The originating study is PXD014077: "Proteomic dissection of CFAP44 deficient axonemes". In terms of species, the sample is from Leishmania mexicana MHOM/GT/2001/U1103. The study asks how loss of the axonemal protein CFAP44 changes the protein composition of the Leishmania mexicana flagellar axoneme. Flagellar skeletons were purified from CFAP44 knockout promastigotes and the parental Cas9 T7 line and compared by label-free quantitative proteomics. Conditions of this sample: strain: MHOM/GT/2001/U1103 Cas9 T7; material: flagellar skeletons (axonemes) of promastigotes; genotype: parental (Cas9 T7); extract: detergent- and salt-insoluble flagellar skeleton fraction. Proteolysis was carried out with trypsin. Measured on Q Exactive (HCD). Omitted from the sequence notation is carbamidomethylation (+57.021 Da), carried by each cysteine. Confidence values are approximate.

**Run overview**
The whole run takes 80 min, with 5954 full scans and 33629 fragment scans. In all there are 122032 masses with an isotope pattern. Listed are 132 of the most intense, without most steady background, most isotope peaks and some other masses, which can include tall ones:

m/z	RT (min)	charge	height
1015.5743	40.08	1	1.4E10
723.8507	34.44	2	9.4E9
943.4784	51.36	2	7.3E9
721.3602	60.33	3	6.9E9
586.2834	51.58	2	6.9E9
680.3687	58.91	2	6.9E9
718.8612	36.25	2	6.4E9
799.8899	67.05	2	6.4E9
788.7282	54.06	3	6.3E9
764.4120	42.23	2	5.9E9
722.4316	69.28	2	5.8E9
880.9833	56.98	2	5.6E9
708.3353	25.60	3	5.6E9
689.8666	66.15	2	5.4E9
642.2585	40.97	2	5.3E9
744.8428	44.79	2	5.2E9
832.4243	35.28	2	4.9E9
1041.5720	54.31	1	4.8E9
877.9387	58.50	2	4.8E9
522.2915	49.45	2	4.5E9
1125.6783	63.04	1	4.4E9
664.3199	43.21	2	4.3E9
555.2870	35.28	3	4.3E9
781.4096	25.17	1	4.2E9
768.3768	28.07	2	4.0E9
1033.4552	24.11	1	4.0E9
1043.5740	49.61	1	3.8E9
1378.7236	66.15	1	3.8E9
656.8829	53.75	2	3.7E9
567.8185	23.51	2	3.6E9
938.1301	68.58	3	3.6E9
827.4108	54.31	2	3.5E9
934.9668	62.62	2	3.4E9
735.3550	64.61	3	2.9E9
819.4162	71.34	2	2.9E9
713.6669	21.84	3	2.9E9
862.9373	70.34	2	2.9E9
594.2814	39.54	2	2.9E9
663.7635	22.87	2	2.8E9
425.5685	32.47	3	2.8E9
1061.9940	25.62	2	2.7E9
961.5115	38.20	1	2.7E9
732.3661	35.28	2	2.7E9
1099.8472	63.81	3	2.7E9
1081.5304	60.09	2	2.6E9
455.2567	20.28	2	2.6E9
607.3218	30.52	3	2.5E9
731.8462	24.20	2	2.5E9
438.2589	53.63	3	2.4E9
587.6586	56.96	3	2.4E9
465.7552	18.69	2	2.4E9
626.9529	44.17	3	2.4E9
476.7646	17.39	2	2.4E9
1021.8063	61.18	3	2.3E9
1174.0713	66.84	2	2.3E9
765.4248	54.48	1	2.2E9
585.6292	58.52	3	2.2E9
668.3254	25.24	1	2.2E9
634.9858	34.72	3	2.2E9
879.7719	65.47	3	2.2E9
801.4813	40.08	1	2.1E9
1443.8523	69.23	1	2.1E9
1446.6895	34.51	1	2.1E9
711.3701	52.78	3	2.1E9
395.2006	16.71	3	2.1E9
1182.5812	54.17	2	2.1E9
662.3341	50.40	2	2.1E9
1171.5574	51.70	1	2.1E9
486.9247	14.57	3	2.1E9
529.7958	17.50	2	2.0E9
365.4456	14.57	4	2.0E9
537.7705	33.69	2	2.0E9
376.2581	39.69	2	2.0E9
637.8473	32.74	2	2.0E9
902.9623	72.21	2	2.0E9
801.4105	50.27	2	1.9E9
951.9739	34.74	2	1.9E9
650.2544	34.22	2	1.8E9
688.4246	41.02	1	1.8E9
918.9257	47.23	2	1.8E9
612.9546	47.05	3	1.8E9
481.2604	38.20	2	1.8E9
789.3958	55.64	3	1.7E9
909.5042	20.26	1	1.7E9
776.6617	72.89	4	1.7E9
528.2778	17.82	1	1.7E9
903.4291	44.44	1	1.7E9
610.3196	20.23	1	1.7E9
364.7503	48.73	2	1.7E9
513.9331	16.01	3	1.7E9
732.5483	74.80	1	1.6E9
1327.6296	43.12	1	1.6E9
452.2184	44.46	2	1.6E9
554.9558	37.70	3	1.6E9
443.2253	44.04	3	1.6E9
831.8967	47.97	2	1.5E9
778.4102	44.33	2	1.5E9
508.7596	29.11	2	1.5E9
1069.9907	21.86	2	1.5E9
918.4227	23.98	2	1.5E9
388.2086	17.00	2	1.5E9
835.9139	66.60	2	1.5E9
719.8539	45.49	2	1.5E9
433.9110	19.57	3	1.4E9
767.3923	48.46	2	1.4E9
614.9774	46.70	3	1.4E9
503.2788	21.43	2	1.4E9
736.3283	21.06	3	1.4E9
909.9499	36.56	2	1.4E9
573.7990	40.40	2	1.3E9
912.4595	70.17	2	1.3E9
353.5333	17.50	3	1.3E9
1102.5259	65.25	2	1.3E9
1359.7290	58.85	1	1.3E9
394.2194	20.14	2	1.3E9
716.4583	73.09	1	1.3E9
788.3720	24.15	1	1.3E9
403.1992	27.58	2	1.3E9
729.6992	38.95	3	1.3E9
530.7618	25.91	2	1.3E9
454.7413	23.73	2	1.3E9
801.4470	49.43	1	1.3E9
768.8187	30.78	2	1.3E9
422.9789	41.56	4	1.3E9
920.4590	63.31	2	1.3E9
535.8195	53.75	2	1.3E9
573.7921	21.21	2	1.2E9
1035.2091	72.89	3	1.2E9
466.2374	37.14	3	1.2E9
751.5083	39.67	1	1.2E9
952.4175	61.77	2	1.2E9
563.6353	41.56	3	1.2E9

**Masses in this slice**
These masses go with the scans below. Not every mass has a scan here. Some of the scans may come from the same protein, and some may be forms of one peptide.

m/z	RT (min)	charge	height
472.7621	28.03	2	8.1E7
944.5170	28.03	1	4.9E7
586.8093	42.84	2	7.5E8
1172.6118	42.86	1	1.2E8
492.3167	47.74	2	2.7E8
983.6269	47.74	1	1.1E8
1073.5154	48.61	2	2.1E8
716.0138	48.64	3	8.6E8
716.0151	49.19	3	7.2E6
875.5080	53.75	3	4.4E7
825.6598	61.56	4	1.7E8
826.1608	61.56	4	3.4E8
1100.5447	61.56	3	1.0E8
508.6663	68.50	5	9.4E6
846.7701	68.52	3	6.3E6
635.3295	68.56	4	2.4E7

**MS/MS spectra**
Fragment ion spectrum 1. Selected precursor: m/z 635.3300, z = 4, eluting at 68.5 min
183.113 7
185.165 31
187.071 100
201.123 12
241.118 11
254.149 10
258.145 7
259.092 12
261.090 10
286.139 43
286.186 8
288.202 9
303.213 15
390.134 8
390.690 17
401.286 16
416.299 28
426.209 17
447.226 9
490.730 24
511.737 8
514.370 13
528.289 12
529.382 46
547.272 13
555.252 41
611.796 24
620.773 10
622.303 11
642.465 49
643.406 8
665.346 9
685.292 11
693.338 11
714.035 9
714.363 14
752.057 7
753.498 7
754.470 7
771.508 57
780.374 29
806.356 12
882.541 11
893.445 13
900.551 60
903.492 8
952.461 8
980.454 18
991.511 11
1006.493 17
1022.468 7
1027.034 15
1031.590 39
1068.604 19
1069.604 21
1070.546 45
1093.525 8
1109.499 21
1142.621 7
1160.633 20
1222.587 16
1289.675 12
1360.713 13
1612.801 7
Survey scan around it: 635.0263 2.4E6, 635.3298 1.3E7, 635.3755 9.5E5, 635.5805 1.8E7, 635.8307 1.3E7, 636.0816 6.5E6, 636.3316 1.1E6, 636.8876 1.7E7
Top hit: DAVISANVRHDAEEMEELLIRK (confidence 99%)
Peaks accounted for:
| m/z | ion |
|---|---|
| 303.21 | y2+ |
| 416.30 | y3+ |
| 529.38 | y4+ |
| 642.47 | y5+ |
| 771.51 | y6+ |
| 900.55 | y7+ |
| 1031.59 | y8+ |
| 1160.63 | y9+ |
| 1289.68 | y10+ |
| 1360.71 | y11+ |
| 1612.80 | y13+ |
| 991.51 | y16++ |
| 1027.03 | y17++ |
| 1070.55 | y18++ |
| 714.04 | y18+++ |
| 187.07 | b2+ |
| 286.14 | b3+ |
| 286.19 | y2-NH3+ |
| 753.50 | y6-H2O+ |
| 882.54 | y7-H2O+ |
| 1142.62 | y9-H2O+ |
| 258.15 | a3+ |
| 183.11 | int. IS-H2O |
| 201.12 | int. IS |
| 259.09 | int. EE |
| 261.09 | int. EM |
| 390.13 | int. EEM |
| 714.36 | y18+++ M+1 |

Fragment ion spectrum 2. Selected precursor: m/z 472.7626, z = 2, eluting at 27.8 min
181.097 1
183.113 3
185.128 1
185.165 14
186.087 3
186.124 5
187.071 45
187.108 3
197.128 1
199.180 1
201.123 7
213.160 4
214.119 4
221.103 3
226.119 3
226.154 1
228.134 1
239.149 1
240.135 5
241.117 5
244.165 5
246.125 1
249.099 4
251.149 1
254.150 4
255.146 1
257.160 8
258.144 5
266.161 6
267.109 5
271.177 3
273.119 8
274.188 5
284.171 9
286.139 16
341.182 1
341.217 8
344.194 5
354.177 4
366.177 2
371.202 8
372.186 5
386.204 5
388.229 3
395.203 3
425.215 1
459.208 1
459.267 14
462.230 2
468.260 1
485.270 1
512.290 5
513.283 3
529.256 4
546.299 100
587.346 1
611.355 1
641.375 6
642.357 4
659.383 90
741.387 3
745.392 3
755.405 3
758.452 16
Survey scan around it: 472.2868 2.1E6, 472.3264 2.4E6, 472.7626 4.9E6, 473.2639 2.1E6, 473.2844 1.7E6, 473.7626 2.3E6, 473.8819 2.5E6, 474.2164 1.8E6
Top hit: DAVISANVR (confidence 99%)
Peaks accounted for:
| m/z | ion |
|---|---|
| 274.19 | y2+ |
| 388.23 | y3+ |
| 459.27 | y4+ |
| 546.30 | y5+ |
| 659.38 | y6+ |
| 758.45 | y7+ |
| 187.07 | b2+ |
| 286.14 | b3+ |
| 257.16 | y2-NH3+ |
| 371.20 | y3-NH3+ |
| 641.38 | y6-H2O+ |
| 642.36 | y6-NH3+ |
| 258.14 | a3+ |
| 183.11 | int. IS-H2O |
| 185.17 | int. VI-CO |
| 186.09 | int. AN |
| 186.12 | int. NV-CO |
| 201.12 | int. IS |
| 213.16 | int. VI |
| 214.12 | int. NV |
| 273.12 | int. SAN |
| 372.19 | int. SANV |
| 386.20 | int. ISAN |

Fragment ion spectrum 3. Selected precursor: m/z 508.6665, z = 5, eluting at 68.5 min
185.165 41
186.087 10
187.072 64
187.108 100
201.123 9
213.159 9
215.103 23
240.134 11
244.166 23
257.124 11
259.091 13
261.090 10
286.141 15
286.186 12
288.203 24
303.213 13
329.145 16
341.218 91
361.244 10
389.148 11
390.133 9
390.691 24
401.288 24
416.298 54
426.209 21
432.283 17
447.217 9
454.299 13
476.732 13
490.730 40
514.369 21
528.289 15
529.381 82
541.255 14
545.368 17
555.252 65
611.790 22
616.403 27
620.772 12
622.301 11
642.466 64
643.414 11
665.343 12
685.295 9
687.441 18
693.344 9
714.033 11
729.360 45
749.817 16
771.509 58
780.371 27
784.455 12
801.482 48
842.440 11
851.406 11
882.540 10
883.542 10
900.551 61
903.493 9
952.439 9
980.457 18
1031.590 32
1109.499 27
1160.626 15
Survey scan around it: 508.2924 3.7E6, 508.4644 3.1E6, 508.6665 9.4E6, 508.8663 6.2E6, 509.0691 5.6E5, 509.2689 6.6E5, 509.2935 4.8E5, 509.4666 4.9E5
Top hit: DAVISANVRHDAEEMEELLIRK picked at isotope +1 (confidence 98%)
Peaks accounted for:
| m/z | ion |
|---|---|
| 303.21 | y2+ |
| 416.30 | y3+ |
| 529.38 | y4+ |
| 642.47 | y5+ |
| 771.51 | y6+ |
| 900.55 | y7+ |
| 1031.59 | y8+ |
| 1160.63 | y9+ |
| 714.03 | y18+++ |
| 187.07 | b2+ |
| 286.14 | b3+ |
| 286.19 | y2-NH3+ |
| 882.54 | y7-H2O+ |
| 390.13 | int. EEM |
| 883.54 | y7-H2O+ M+1 |

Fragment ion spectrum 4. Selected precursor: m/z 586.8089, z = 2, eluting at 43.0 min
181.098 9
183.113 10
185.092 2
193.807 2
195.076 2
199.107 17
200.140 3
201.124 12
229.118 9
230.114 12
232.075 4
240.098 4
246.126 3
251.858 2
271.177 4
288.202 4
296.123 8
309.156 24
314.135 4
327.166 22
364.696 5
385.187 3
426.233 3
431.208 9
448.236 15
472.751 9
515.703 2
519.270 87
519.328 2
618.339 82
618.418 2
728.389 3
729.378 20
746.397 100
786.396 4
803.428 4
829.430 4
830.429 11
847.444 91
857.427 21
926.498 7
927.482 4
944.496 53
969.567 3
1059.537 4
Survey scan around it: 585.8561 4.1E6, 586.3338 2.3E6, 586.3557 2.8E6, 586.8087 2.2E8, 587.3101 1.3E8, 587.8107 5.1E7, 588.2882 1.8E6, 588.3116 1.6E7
Top hit: LDPTQVACLR (confidence 99%)
Peaks accounted for:
| m/z | ion |
|---|---|
| 288.20 | y2+ |
| 448.24 | y3+ |
| 519.27 | y4+ |
| 618.34 | y5+ |
| 746.40 | y6+ |
| 847.44 | y7+ |
| 944.50 | y8+ |
| 472.75 | y8++ |
| 229.12 | b2+ |
| 271.18 | y2-NH3+ |
| 431.21 | y3-NH3+ |
| 829.43 | y7-H2O+ |
| 201.12 | a2+ |
| 181.10 | int. PT-H2O |
| 199.11 | int. PT |
| 230.11 | int. TQ |
| 232.08 | int. AC |
| 296.12 | int. DPT-H2O |
| 309.16 | int. PTQ-H2O |
| 314.14 | int. DPT |
| 327.17 | int. PTQ |
| 426.23 | int. PTQV |

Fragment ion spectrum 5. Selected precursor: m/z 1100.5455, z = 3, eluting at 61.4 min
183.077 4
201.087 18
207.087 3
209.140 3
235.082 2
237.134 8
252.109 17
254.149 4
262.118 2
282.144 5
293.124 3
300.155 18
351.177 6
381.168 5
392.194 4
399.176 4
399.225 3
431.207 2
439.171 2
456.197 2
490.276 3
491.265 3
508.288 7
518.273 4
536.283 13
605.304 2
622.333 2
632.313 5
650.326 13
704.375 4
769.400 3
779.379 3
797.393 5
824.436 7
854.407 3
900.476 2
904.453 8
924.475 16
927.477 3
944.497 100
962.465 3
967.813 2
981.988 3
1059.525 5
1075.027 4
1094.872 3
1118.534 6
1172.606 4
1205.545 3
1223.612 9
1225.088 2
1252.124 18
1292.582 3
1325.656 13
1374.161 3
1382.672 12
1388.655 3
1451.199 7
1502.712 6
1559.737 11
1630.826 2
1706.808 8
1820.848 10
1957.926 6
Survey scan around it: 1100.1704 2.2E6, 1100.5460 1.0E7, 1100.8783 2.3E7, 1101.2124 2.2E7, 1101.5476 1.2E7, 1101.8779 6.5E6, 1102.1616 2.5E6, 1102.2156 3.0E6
Top hit: EAVVHNFGPLSGEDAEGYVRLDPTQVACLR (confidence 99%)
Peaks accounted for:
| m/z | ion |
|---|---|
| 944.50 | y8+ |
| 1059.53 | y9+ |
| 1172.61 | y10+ |
| 824.44 | y14++ |
| 924.48 | y16++ |
| 981.99 | y17++ |
| 1075.03 | y19++ |
| 1118.53 | y20++ |
| 1223.61 | y22++ |
| 1252.12 | y23++ |
| 1325.66 | y24++ |
| 1382.67 | y25++ |
| 1451.20 | y26++ |
| 201.09 | b2+ |
| 300.16 | b3+ |
| 399.23 | b4+ |
| 536.28 | b5+ |
| 650.33 | b6+ |
| 797.39 | b7+ |
| 854.41 | b8+ |
| 431.21 | y3-NH3+ |
| 927.48 | y8-NH3+ |
| 1630.83 | y14-NH3+ |
| 1374.16 | y25-NH3++ |
| 183.08 | b2-H2O+ |
| 282.14 | b3-H2O+ |
| 518.27 | b5-H2O+ |
| 632.31 | b6-H2O+ |
| 779.38 | b7-H2O+ |
| 508.29 | a5+ |
| 622.33 | a6+ |
| 769.40 | a7+ |
| 1094.87 | precursor-NH3+++ |
| 209.14 | int. VH-CO |
| 237.13 | int. VH |
| 252.11 | int. HN |
| 262.12 | int. NF |
| 351.18 | int. VHN |
| 399.18 | int. HNF |
| 456.20 | int. HNFG |

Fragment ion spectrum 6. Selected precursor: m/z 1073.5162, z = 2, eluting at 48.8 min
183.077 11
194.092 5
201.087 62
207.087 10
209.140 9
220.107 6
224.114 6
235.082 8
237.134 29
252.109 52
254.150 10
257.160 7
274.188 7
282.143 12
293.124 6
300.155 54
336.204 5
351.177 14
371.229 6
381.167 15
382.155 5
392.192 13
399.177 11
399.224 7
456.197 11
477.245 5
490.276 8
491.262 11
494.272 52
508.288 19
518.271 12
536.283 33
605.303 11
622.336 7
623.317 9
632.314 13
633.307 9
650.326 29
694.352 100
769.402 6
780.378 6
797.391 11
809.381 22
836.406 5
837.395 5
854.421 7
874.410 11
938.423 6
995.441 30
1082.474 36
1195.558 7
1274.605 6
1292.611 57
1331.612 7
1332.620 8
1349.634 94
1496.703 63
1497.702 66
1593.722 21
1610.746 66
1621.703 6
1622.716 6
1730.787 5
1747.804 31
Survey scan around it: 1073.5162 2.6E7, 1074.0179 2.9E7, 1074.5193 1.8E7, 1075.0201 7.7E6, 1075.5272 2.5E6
Against scan 5, the neutral mass is about 1153.60 Da lighter. Shared peaks include scan 5's b2+, b3+, b4+, b5+, b6+, b7+ and b8+. Shifted by that mass, divided by the ion's charge: scan 5's y26++ to 874.41 (y16++ here).
Top hit: EAVVHNFGPLSGEDAEGYVR (confidence 99%)
Peaks accounted for:
| m/z | ion |
|---|---|
| 274.19 | y2+ |
| 494.27 | y4+ |
| 623.32 | y5+ |
| 694.35 | y6+ |
| 809.38 | y7+ |
| 938.42 | y8+ |
| 995.44 | y9+ |
| 1082.47 | y10+ |
| 1195.56 | y11+ |
| 1292.61 | y12+ |
| 1349.63 | y13+ |
| 1496.70 | y14+ |
| 1610.75 | y15+ |
| 1747.80 | y16+ |
| 874.41 | y16++ |
| 201.09 | b2+ |
| 300.16 | b3+ |
| 399.22 | b4+ |
| 536.28 | b5+ |
| 650.33 | b6+ |
| 797.39 | b7+ |
| 854.42 | b8+ |
| 257.16 | y2-NH3+ |
| 477.25 | y4-NH3+ |
| 605.30 | y5-H2O+ |
| 1274.61 | y12-H2O+ |
| 1331.61 | y13-H2O+ |
| 1593.72 | y15-NH3+ |
| 1730.79 | y16-NH3+ |
| 183.08 | b2-H2O+ |
| 282.14 | b3-H2O+ |
| 518.27 | b5-H2O+ |
| 632.31 | b6-H2O+ |
| 836.41 | b8-H2O+ |
| 837.40 | b8-NH3+ |
| 371.23 | a4+ |
| 508.29 | a5+ |
| 769.40 | a7+ |
| 209.14 | int. VH-CO |
| 224.11 | int. HN-CO |
| 237.13 | int. VH |
| 252.11 | int. HN |
| 336.20 | int. VVH |
| 351.18 | int. VHN |
| 399.18 | int. HNF |
| 456.20 | int. HNFG |
| 1332.62 | y13-H2O+ M+1 |
| 1497.70 | y14+ M+1 |

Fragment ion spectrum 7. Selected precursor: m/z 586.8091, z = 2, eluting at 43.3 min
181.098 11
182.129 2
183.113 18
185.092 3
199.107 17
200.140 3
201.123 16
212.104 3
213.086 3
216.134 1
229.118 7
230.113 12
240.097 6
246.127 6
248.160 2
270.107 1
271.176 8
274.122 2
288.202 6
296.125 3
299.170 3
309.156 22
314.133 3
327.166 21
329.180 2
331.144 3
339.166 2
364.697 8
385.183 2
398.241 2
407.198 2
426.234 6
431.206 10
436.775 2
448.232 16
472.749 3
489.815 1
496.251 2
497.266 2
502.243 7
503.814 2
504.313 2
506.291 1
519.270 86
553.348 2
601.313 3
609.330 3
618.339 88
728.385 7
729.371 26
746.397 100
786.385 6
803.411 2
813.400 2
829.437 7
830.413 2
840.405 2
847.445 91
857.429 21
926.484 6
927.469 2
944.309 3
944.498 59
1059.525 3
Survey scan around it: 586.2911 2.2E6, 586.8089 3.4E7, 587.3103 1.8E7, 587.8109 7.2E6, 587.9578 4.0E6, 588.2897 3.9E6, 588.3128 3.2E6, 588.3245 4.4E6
Same precursor as scan 4 and at about the same time. Recurring here: that scan's y2+, y3+, y4+, y5+, y6+, y7+, y8+ and y8++.
Top hit: LDPTQVACLR (confidence 99%)
Peaks accounted for:
| m/z | ion |
|---|---|
| 288.20 | y2+ |
| 448.23 | y3+ |
| 519.27 | y4+ |
| 618.34 | y5+ |
| 746.40 | y6+ |
| 847.45 | y7+ |
| 944.50 | y8+ |
| 472.75 | y8++ |
| 1059.53 | y9+ |
| 229.12 | b2+ |
| 271.18 | y2-NH3+ |
| 431.21 | y3-NH3+ |
| 502.24 | y4-NH3+ |
| 601.31 | y5-NH3+ |
| 729.37 | y6-NH3+ |
| 829.44 | y7-H2O+ |
| 830.41 | y7-NH3+ |
| 926.48 | y8-H2O+ |
| 927.47 | y8-NH3+ |
| 201.12 | a2+ |
| 181.10 | int. PT-H2O |
| 185.09 | int. DP-CO |
| 199.11 | int. PT |
| 212.10 | int. TQ-H2O |
| 213.09 | int. DP |
| 230.11 | int. TQ |
| 246.13 | int. CL-CO |
| 274.12 | int. CL |
| 296.13 | int. DPT-H2O |
| 299.17 | int. QVA |
| 309.16 | int. PTQ-H2O |
| 314.13 | int. DPT |
| 327.17 | int. PTQ |
| 329.18 | int. TQV |
| 331.14 | int. VAC |
| 426.23 | int. PTQV |

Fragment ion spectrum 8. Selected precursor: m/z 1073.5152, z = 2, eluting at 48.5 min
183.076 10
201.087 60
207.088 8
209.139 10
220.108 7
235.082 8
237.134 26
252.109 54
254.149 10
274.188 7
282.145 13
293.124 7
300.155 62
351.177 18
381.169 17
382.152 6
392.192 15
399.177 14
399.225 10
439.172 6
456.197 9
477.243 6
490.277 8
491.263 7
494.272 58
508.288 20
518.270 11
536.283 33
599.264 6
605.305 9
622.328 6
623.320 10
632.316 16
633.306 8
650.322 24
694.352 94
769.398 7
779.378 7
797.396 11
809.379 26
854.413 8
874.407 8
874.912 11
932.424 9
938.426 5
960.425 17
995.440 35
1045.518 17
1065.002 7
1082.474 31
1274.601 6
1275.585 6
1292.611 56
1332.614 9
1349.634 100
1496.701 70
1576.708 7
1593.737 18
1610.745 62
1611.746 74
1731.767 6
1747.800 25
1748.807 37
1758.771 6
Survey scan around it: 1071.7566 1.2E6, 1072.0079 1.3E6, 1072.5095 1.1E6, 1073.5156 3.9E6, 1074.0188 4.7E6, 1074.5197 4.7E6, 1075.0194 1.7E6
The same precursor as scan 6 and at about the same time. The peaks in common include that scan's y9+, y10+, y12+, y13+, y14+, y15+, y16+ and y16++.
Top hit: EAVVHNFGPLSGEDAEGYVR (confidence 99%)
Peaks accounted for:
| m/z | ion |
|---|---|
| 274.19 | y2+ |
| 494.27 | y4+ |
| 623.32 | y5+ |
| 694.35 | y6+ |
| 809.38 | y7+ |
| 938.43 | y8+ |
| 995.44 | y9+ |
| 1082.47 | y10+ |
| 1292.61 | y12+ |
| 1349.63 | y13+ |
| 1496.70 | y14+ |
| 1610.75 | y15+ |
| 1747.80 | y16+ |
| 874.41 | y16++ |
| 201.09 | b2+ |
| 300.16 | b3+ |
| 399.23 | b4+ |
| 536.28 | b5+ |
| 650.32 | b6+ |
| 797.40 | b7+ |
| 854.41 | b8+ |
| 477.24 | y4-NH3+ |
| 605.31 | y5-H2O+ |
| 1274.60 | y12-H2O+ |
| 1275.59 | y12-NH3+ |
| 1332.61 | y13-NH3+ |
| 183.08 | b2-H2O+ |
| 282.15 | b3-H2O+ |
| 518.27 | b5-H2O+ |
| 632.32 | b6-H2O+ |
| 779.38 | b7-H2O+ |
| 508.29 | a5+ |
| 622.33 | a6+ |
| 769.40 | a7+ |
| 1065.00 | precursor-NH3++ |
| 209.14 | int. VH-CO |
| 237.13 | int. VH |
| 252.11 | int. HN |
| 351.18 | int. VHN |
| 399.18 | int. HNF |
| 456.20 | int. HNFG |
| 599.26 | int. PLSGED |
| 874.91 | y16++ M+1 |
| 1611.75 | y15+ M+1 |
| 1748.81 | y16+ M+1 |

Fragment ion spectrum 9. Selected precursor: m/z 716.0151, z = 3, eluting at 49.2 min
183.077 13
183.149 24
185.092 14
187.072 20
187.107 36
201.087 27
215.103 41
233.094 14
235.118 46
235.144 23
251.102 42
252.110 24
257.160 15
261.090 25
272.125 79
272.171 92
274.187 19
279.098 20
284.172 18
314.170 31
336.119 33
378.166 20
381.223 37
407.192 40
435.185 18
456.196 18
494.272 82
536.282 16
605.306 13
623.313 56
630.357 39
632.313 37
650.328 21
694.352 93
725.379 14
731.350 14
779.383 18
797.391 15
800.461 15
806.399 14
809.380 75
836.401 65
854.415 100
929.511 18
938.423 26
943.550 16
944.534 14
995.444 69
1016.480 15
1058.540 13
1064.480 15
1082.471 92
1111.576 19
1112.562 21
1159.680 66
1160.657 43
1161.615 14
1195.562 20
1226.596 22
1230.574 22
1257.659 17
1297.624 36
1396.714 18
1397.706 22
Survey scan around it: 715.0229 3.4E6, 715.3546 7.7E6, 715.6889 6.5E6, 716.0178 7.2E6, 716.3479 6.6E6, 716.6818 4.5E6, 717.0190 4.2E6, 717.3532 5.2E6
The same neutral mass as scan 6, in a different charge state and at about the same time. Recurring here: scan 6's y4+, y5+, y6+, y7+, y8+, y9+, y10+ and y11+.
Top hit: EAVVHNFGPLSGEDAEGYVR (confidence 99%)
Peaks accounted for:
| m/z | ion |
|---|---|
| 274.19 | y2+ |
| 494.27 | y4+ |
| 623.31 | y5+ |
| 694.35 | y6+ |
| 809.38 | y7+ |
| 938.42 | y8+ |
| 995.44 | y9+ |
| 1082.47 | y10+ |
| 1195.56 | y11+ |
| 201.09 | b2+ |
| 536.28 | b5+ |
| 650.33 | b6+ |
| 797.39 | b7+ |
| 854.42 | b8+ |
| 257.16 | y2-NH3+ |
| 605.31 | y5-H2O+ |
| 183.08 | b2-H2O+ |
| 632.31 | b6-H2O+ |
| 779.38 | b7-H2O+ |
| 836.40 | b8-H2O+ |
| 187.07 | int. GE |
| 252.11 | int. HN |
| 456.20 | int. HNFG |

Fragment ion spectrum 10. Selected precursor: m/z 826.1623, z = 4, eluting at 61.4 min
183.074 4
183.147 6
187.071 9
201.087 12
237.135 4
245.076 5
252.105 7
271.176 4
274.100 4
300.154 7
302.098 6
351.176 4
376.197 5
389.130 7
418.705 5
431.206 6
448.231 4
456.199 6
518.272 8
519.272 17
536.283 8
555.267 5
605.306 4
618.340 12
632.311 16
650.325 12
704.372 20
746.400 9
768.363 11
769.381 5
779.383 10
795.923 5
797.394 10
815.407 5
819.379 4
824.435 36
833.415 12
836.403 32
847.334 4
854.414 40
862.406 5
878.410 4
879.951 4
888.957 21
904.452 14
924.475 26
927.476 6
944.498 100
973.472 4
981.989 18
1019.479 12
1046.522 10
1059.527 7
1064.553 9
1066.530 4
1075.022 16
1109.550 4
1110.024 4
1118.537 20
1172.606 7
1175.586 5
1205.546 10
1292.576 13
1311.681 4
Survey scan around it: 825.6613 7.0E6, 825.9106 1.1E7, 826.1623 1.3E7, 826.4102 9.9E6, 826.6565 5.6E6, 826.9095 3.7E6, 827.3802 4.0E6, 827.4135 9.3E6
Top hit: EAVVHNFGPLSGEDAEGYVRLDPTQVACLR picked at isotope +2 (confidence 99%)
Peaks accounted for:
| m/z | ion |
|---|---|
| 448.23 | y3+ |
| 519.27 | y4+ |
| 618.34 | y5+ |
| 746.40 | y6+ |
| 944.50 | y8+ |
| 1059.53 | y9+ |
| 1172.61 | y10+ |
| 795.92 | y13++ |
| 824.44 | y14++ |
| 888.96 | y15++ |
| 924.48 | y16++ |
| 981.99 | y17++ |
| 1075.02 | y19++ |
| 1118.54 | y20++ |
| 201.09 | b2+ |
| 300.15 | b3+ |
| 536.28 | b5+ |
| 650.33 | b6+ |
| 797.39 | b7+ |
| 854.41 | b8+ |
| 1064.55 | b10+ |
| 271.18 | y2-NH3+ |
| 431.21 | y3-NH3+ |
| 927.48 | y8-NH3+ |
| 1311.68 | y11-NH3+ |
| 879.95 | y15-H2O++ |
| 973.47 | y17-NH3++ |
| 1110.02 | y20-NH3++ |
| 183.07 | b2-H2O+ |
| 518.27 | b5-H2O+ |
| 632.31 | b6-H2O+ |
| 779.38 | b7-H2O+ |
| 836.40 | b8-H2O+ |
| 418.71 | b8-H2O++ |
| 187.07 | int. GE |
| 237.14 | int. VH |
| 245.08 | int. ED |
| 302.10 | int. GED |
| 351.18 | int. VHN |
| 389.13 | int. SGED |
| 456.20 | int. HNFG |

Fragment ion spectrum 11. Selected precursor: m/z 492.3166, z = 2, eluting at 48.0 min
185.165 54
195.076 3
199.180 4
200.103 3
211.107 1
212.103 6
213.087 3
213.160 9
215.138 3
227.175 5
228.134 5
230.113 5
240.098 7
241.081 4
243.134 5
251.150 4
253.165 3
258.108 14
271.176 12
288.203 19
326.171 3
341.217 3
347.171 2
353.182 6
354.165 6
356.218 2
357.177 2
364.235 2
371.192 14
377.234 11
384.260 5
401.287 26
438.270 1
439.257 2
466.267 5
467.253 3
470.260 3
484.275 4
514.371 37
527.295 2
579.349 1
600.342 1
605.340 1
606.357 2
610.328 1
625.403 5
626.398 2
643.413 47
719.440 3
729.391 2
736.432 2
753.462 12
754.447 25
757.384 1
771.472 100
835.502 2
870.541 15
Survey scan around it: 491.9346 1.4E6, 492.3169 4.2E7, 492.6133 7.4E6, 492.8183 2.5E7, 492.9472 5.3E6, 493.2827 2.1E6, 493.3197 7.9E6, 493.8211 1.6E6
Top hit: LVQEIILR (confidence 99%)
Peaks accounted for:
| m/z | ion |
|---|---|
| 288.20 | y2+ |
| 401.29 | y3+ |
| 514.37 | y4+ |
| 643.41 | y5+ |
| 771.47 | y6+ |
| 870.54 | y7+ |
| 213.16 | b2+ |
| 341.22 | b3+ |
| 470.26 | b4+ |
| 271.18 | y2-NH3+ |
| 384.26 | y3-NH3+ |
| 625.40 | y5-H2O+ |
| 753.46 | y6-H2O+ |
| 754.45 | y6-NH3+ |
| 377.23 | y6-H2O++ |
| 185.17 | a2+ |
| 199.18 | int. II-CO |
| 215.14 | int. EI-CO |
| 227.18 | int. II |
| 228.13 | int. VQ |
| 230.11 | int. QE-CO |
| 240.10 | int. QE-H2O |
| 243.13 | int. EI |
| 258.11 | int. QE |
| 353.18 | int. QEI-H2O |
| 356.22 | int. EII |
| 357.18 | int. VQE |
| 371.19 | int. QEI |
| 484.28 | int. QEII |

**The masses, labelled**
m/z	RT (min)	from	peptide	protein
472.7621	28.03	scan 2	DAVISANVR	Flagellar attachment zone protein 1 conserved domain-containing protein (E9AYH6)
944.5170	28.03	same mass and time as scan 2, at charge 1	DAVISANVR	Flagellar attachment zone protein 1 conserved domain-containing protein (E9AYH6)
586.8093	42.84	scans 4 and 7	LDPTQVACLR	Flagellar attachment zone protein 1 conserved domain-containing protein (E9AYH6)
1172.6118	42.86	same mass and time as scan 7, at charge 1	LDPTQVACLR	Flagellar attachment zone protein 1 conserved domain-containing protein (E9AYH6)
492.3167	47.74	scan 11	LVQEIILR	Flagellar attachment zone protein 1 conserved domain-containing protein (E9AYH6)
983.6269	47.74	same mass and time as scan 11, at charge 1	LVQEIILR	Flagellar attachment zone protein 1 conserved domain-containing protein (E9AYH6)
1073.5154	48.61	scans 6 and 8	EAVVHNFGPLSGEDAEGYVR	Flagellar attachment zone protein 1 conserved domain-containing protein (E9AYH6)
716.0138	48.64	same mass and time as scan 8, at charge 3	EAVVHNFGPLSGEDAEGYVR	Flagellar attachment zone protein 1 conserved domain-containing protein (E9AYH6)
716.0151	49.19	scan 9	EAVVHNFGPLSGEDAEGYVR	Flagellar attachment zone protein 1 conserved domain-containing protein (E9AYH6)
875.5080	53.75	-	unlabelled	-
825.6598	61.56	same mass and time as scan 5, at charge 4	EAVVHNFGPLSGEDAEGYVRLDPTQVACLR	Flagellar attachment zone protein 1 conserved domain-containing protein (E9AYH6)
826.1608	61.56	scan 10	EAVVHNFGPLSGEDAEGYVRLDPTQVACLR picked at isotope +2	Flagellar attachment zone protein 1 conserved domain-containing protein (E9AYH6)
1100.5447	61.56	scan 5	EAVVHNFGPLSGEDAEGYVRLDPTQVACLR	Flagellar attachment zone protein 1 conserved domain-containing protein (E9AYH6)
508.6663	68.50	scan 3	DAVISANVRHDAEEMEELLIRK picked at isotope +1	Flagellar attachment zone protein 1 conserved domain-containing protein (E9AYH6)
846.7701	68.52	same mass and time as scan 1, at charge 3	DAVISANVRHDAEEMEELLIRK	Flagellar attachment zone protein 1 conserved domain-containing protein (E9AYH6)
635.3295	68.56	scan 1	DAVISANVRHDAEEMEELLIRK	Flagellar attachment zone protein 1 conserved domain-containing protein (E9AYH6)

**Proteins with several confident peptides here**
- Scans 1, 2, 3, 4, 5, 6, 7, 8, 9, 10 and 11: 6 peptides of Flagellar attachment zone protein 1 conserved domain-containing protein (LMXM_26_1960, E9AYH6). These scans cover residues 376-435 of its 801 residues.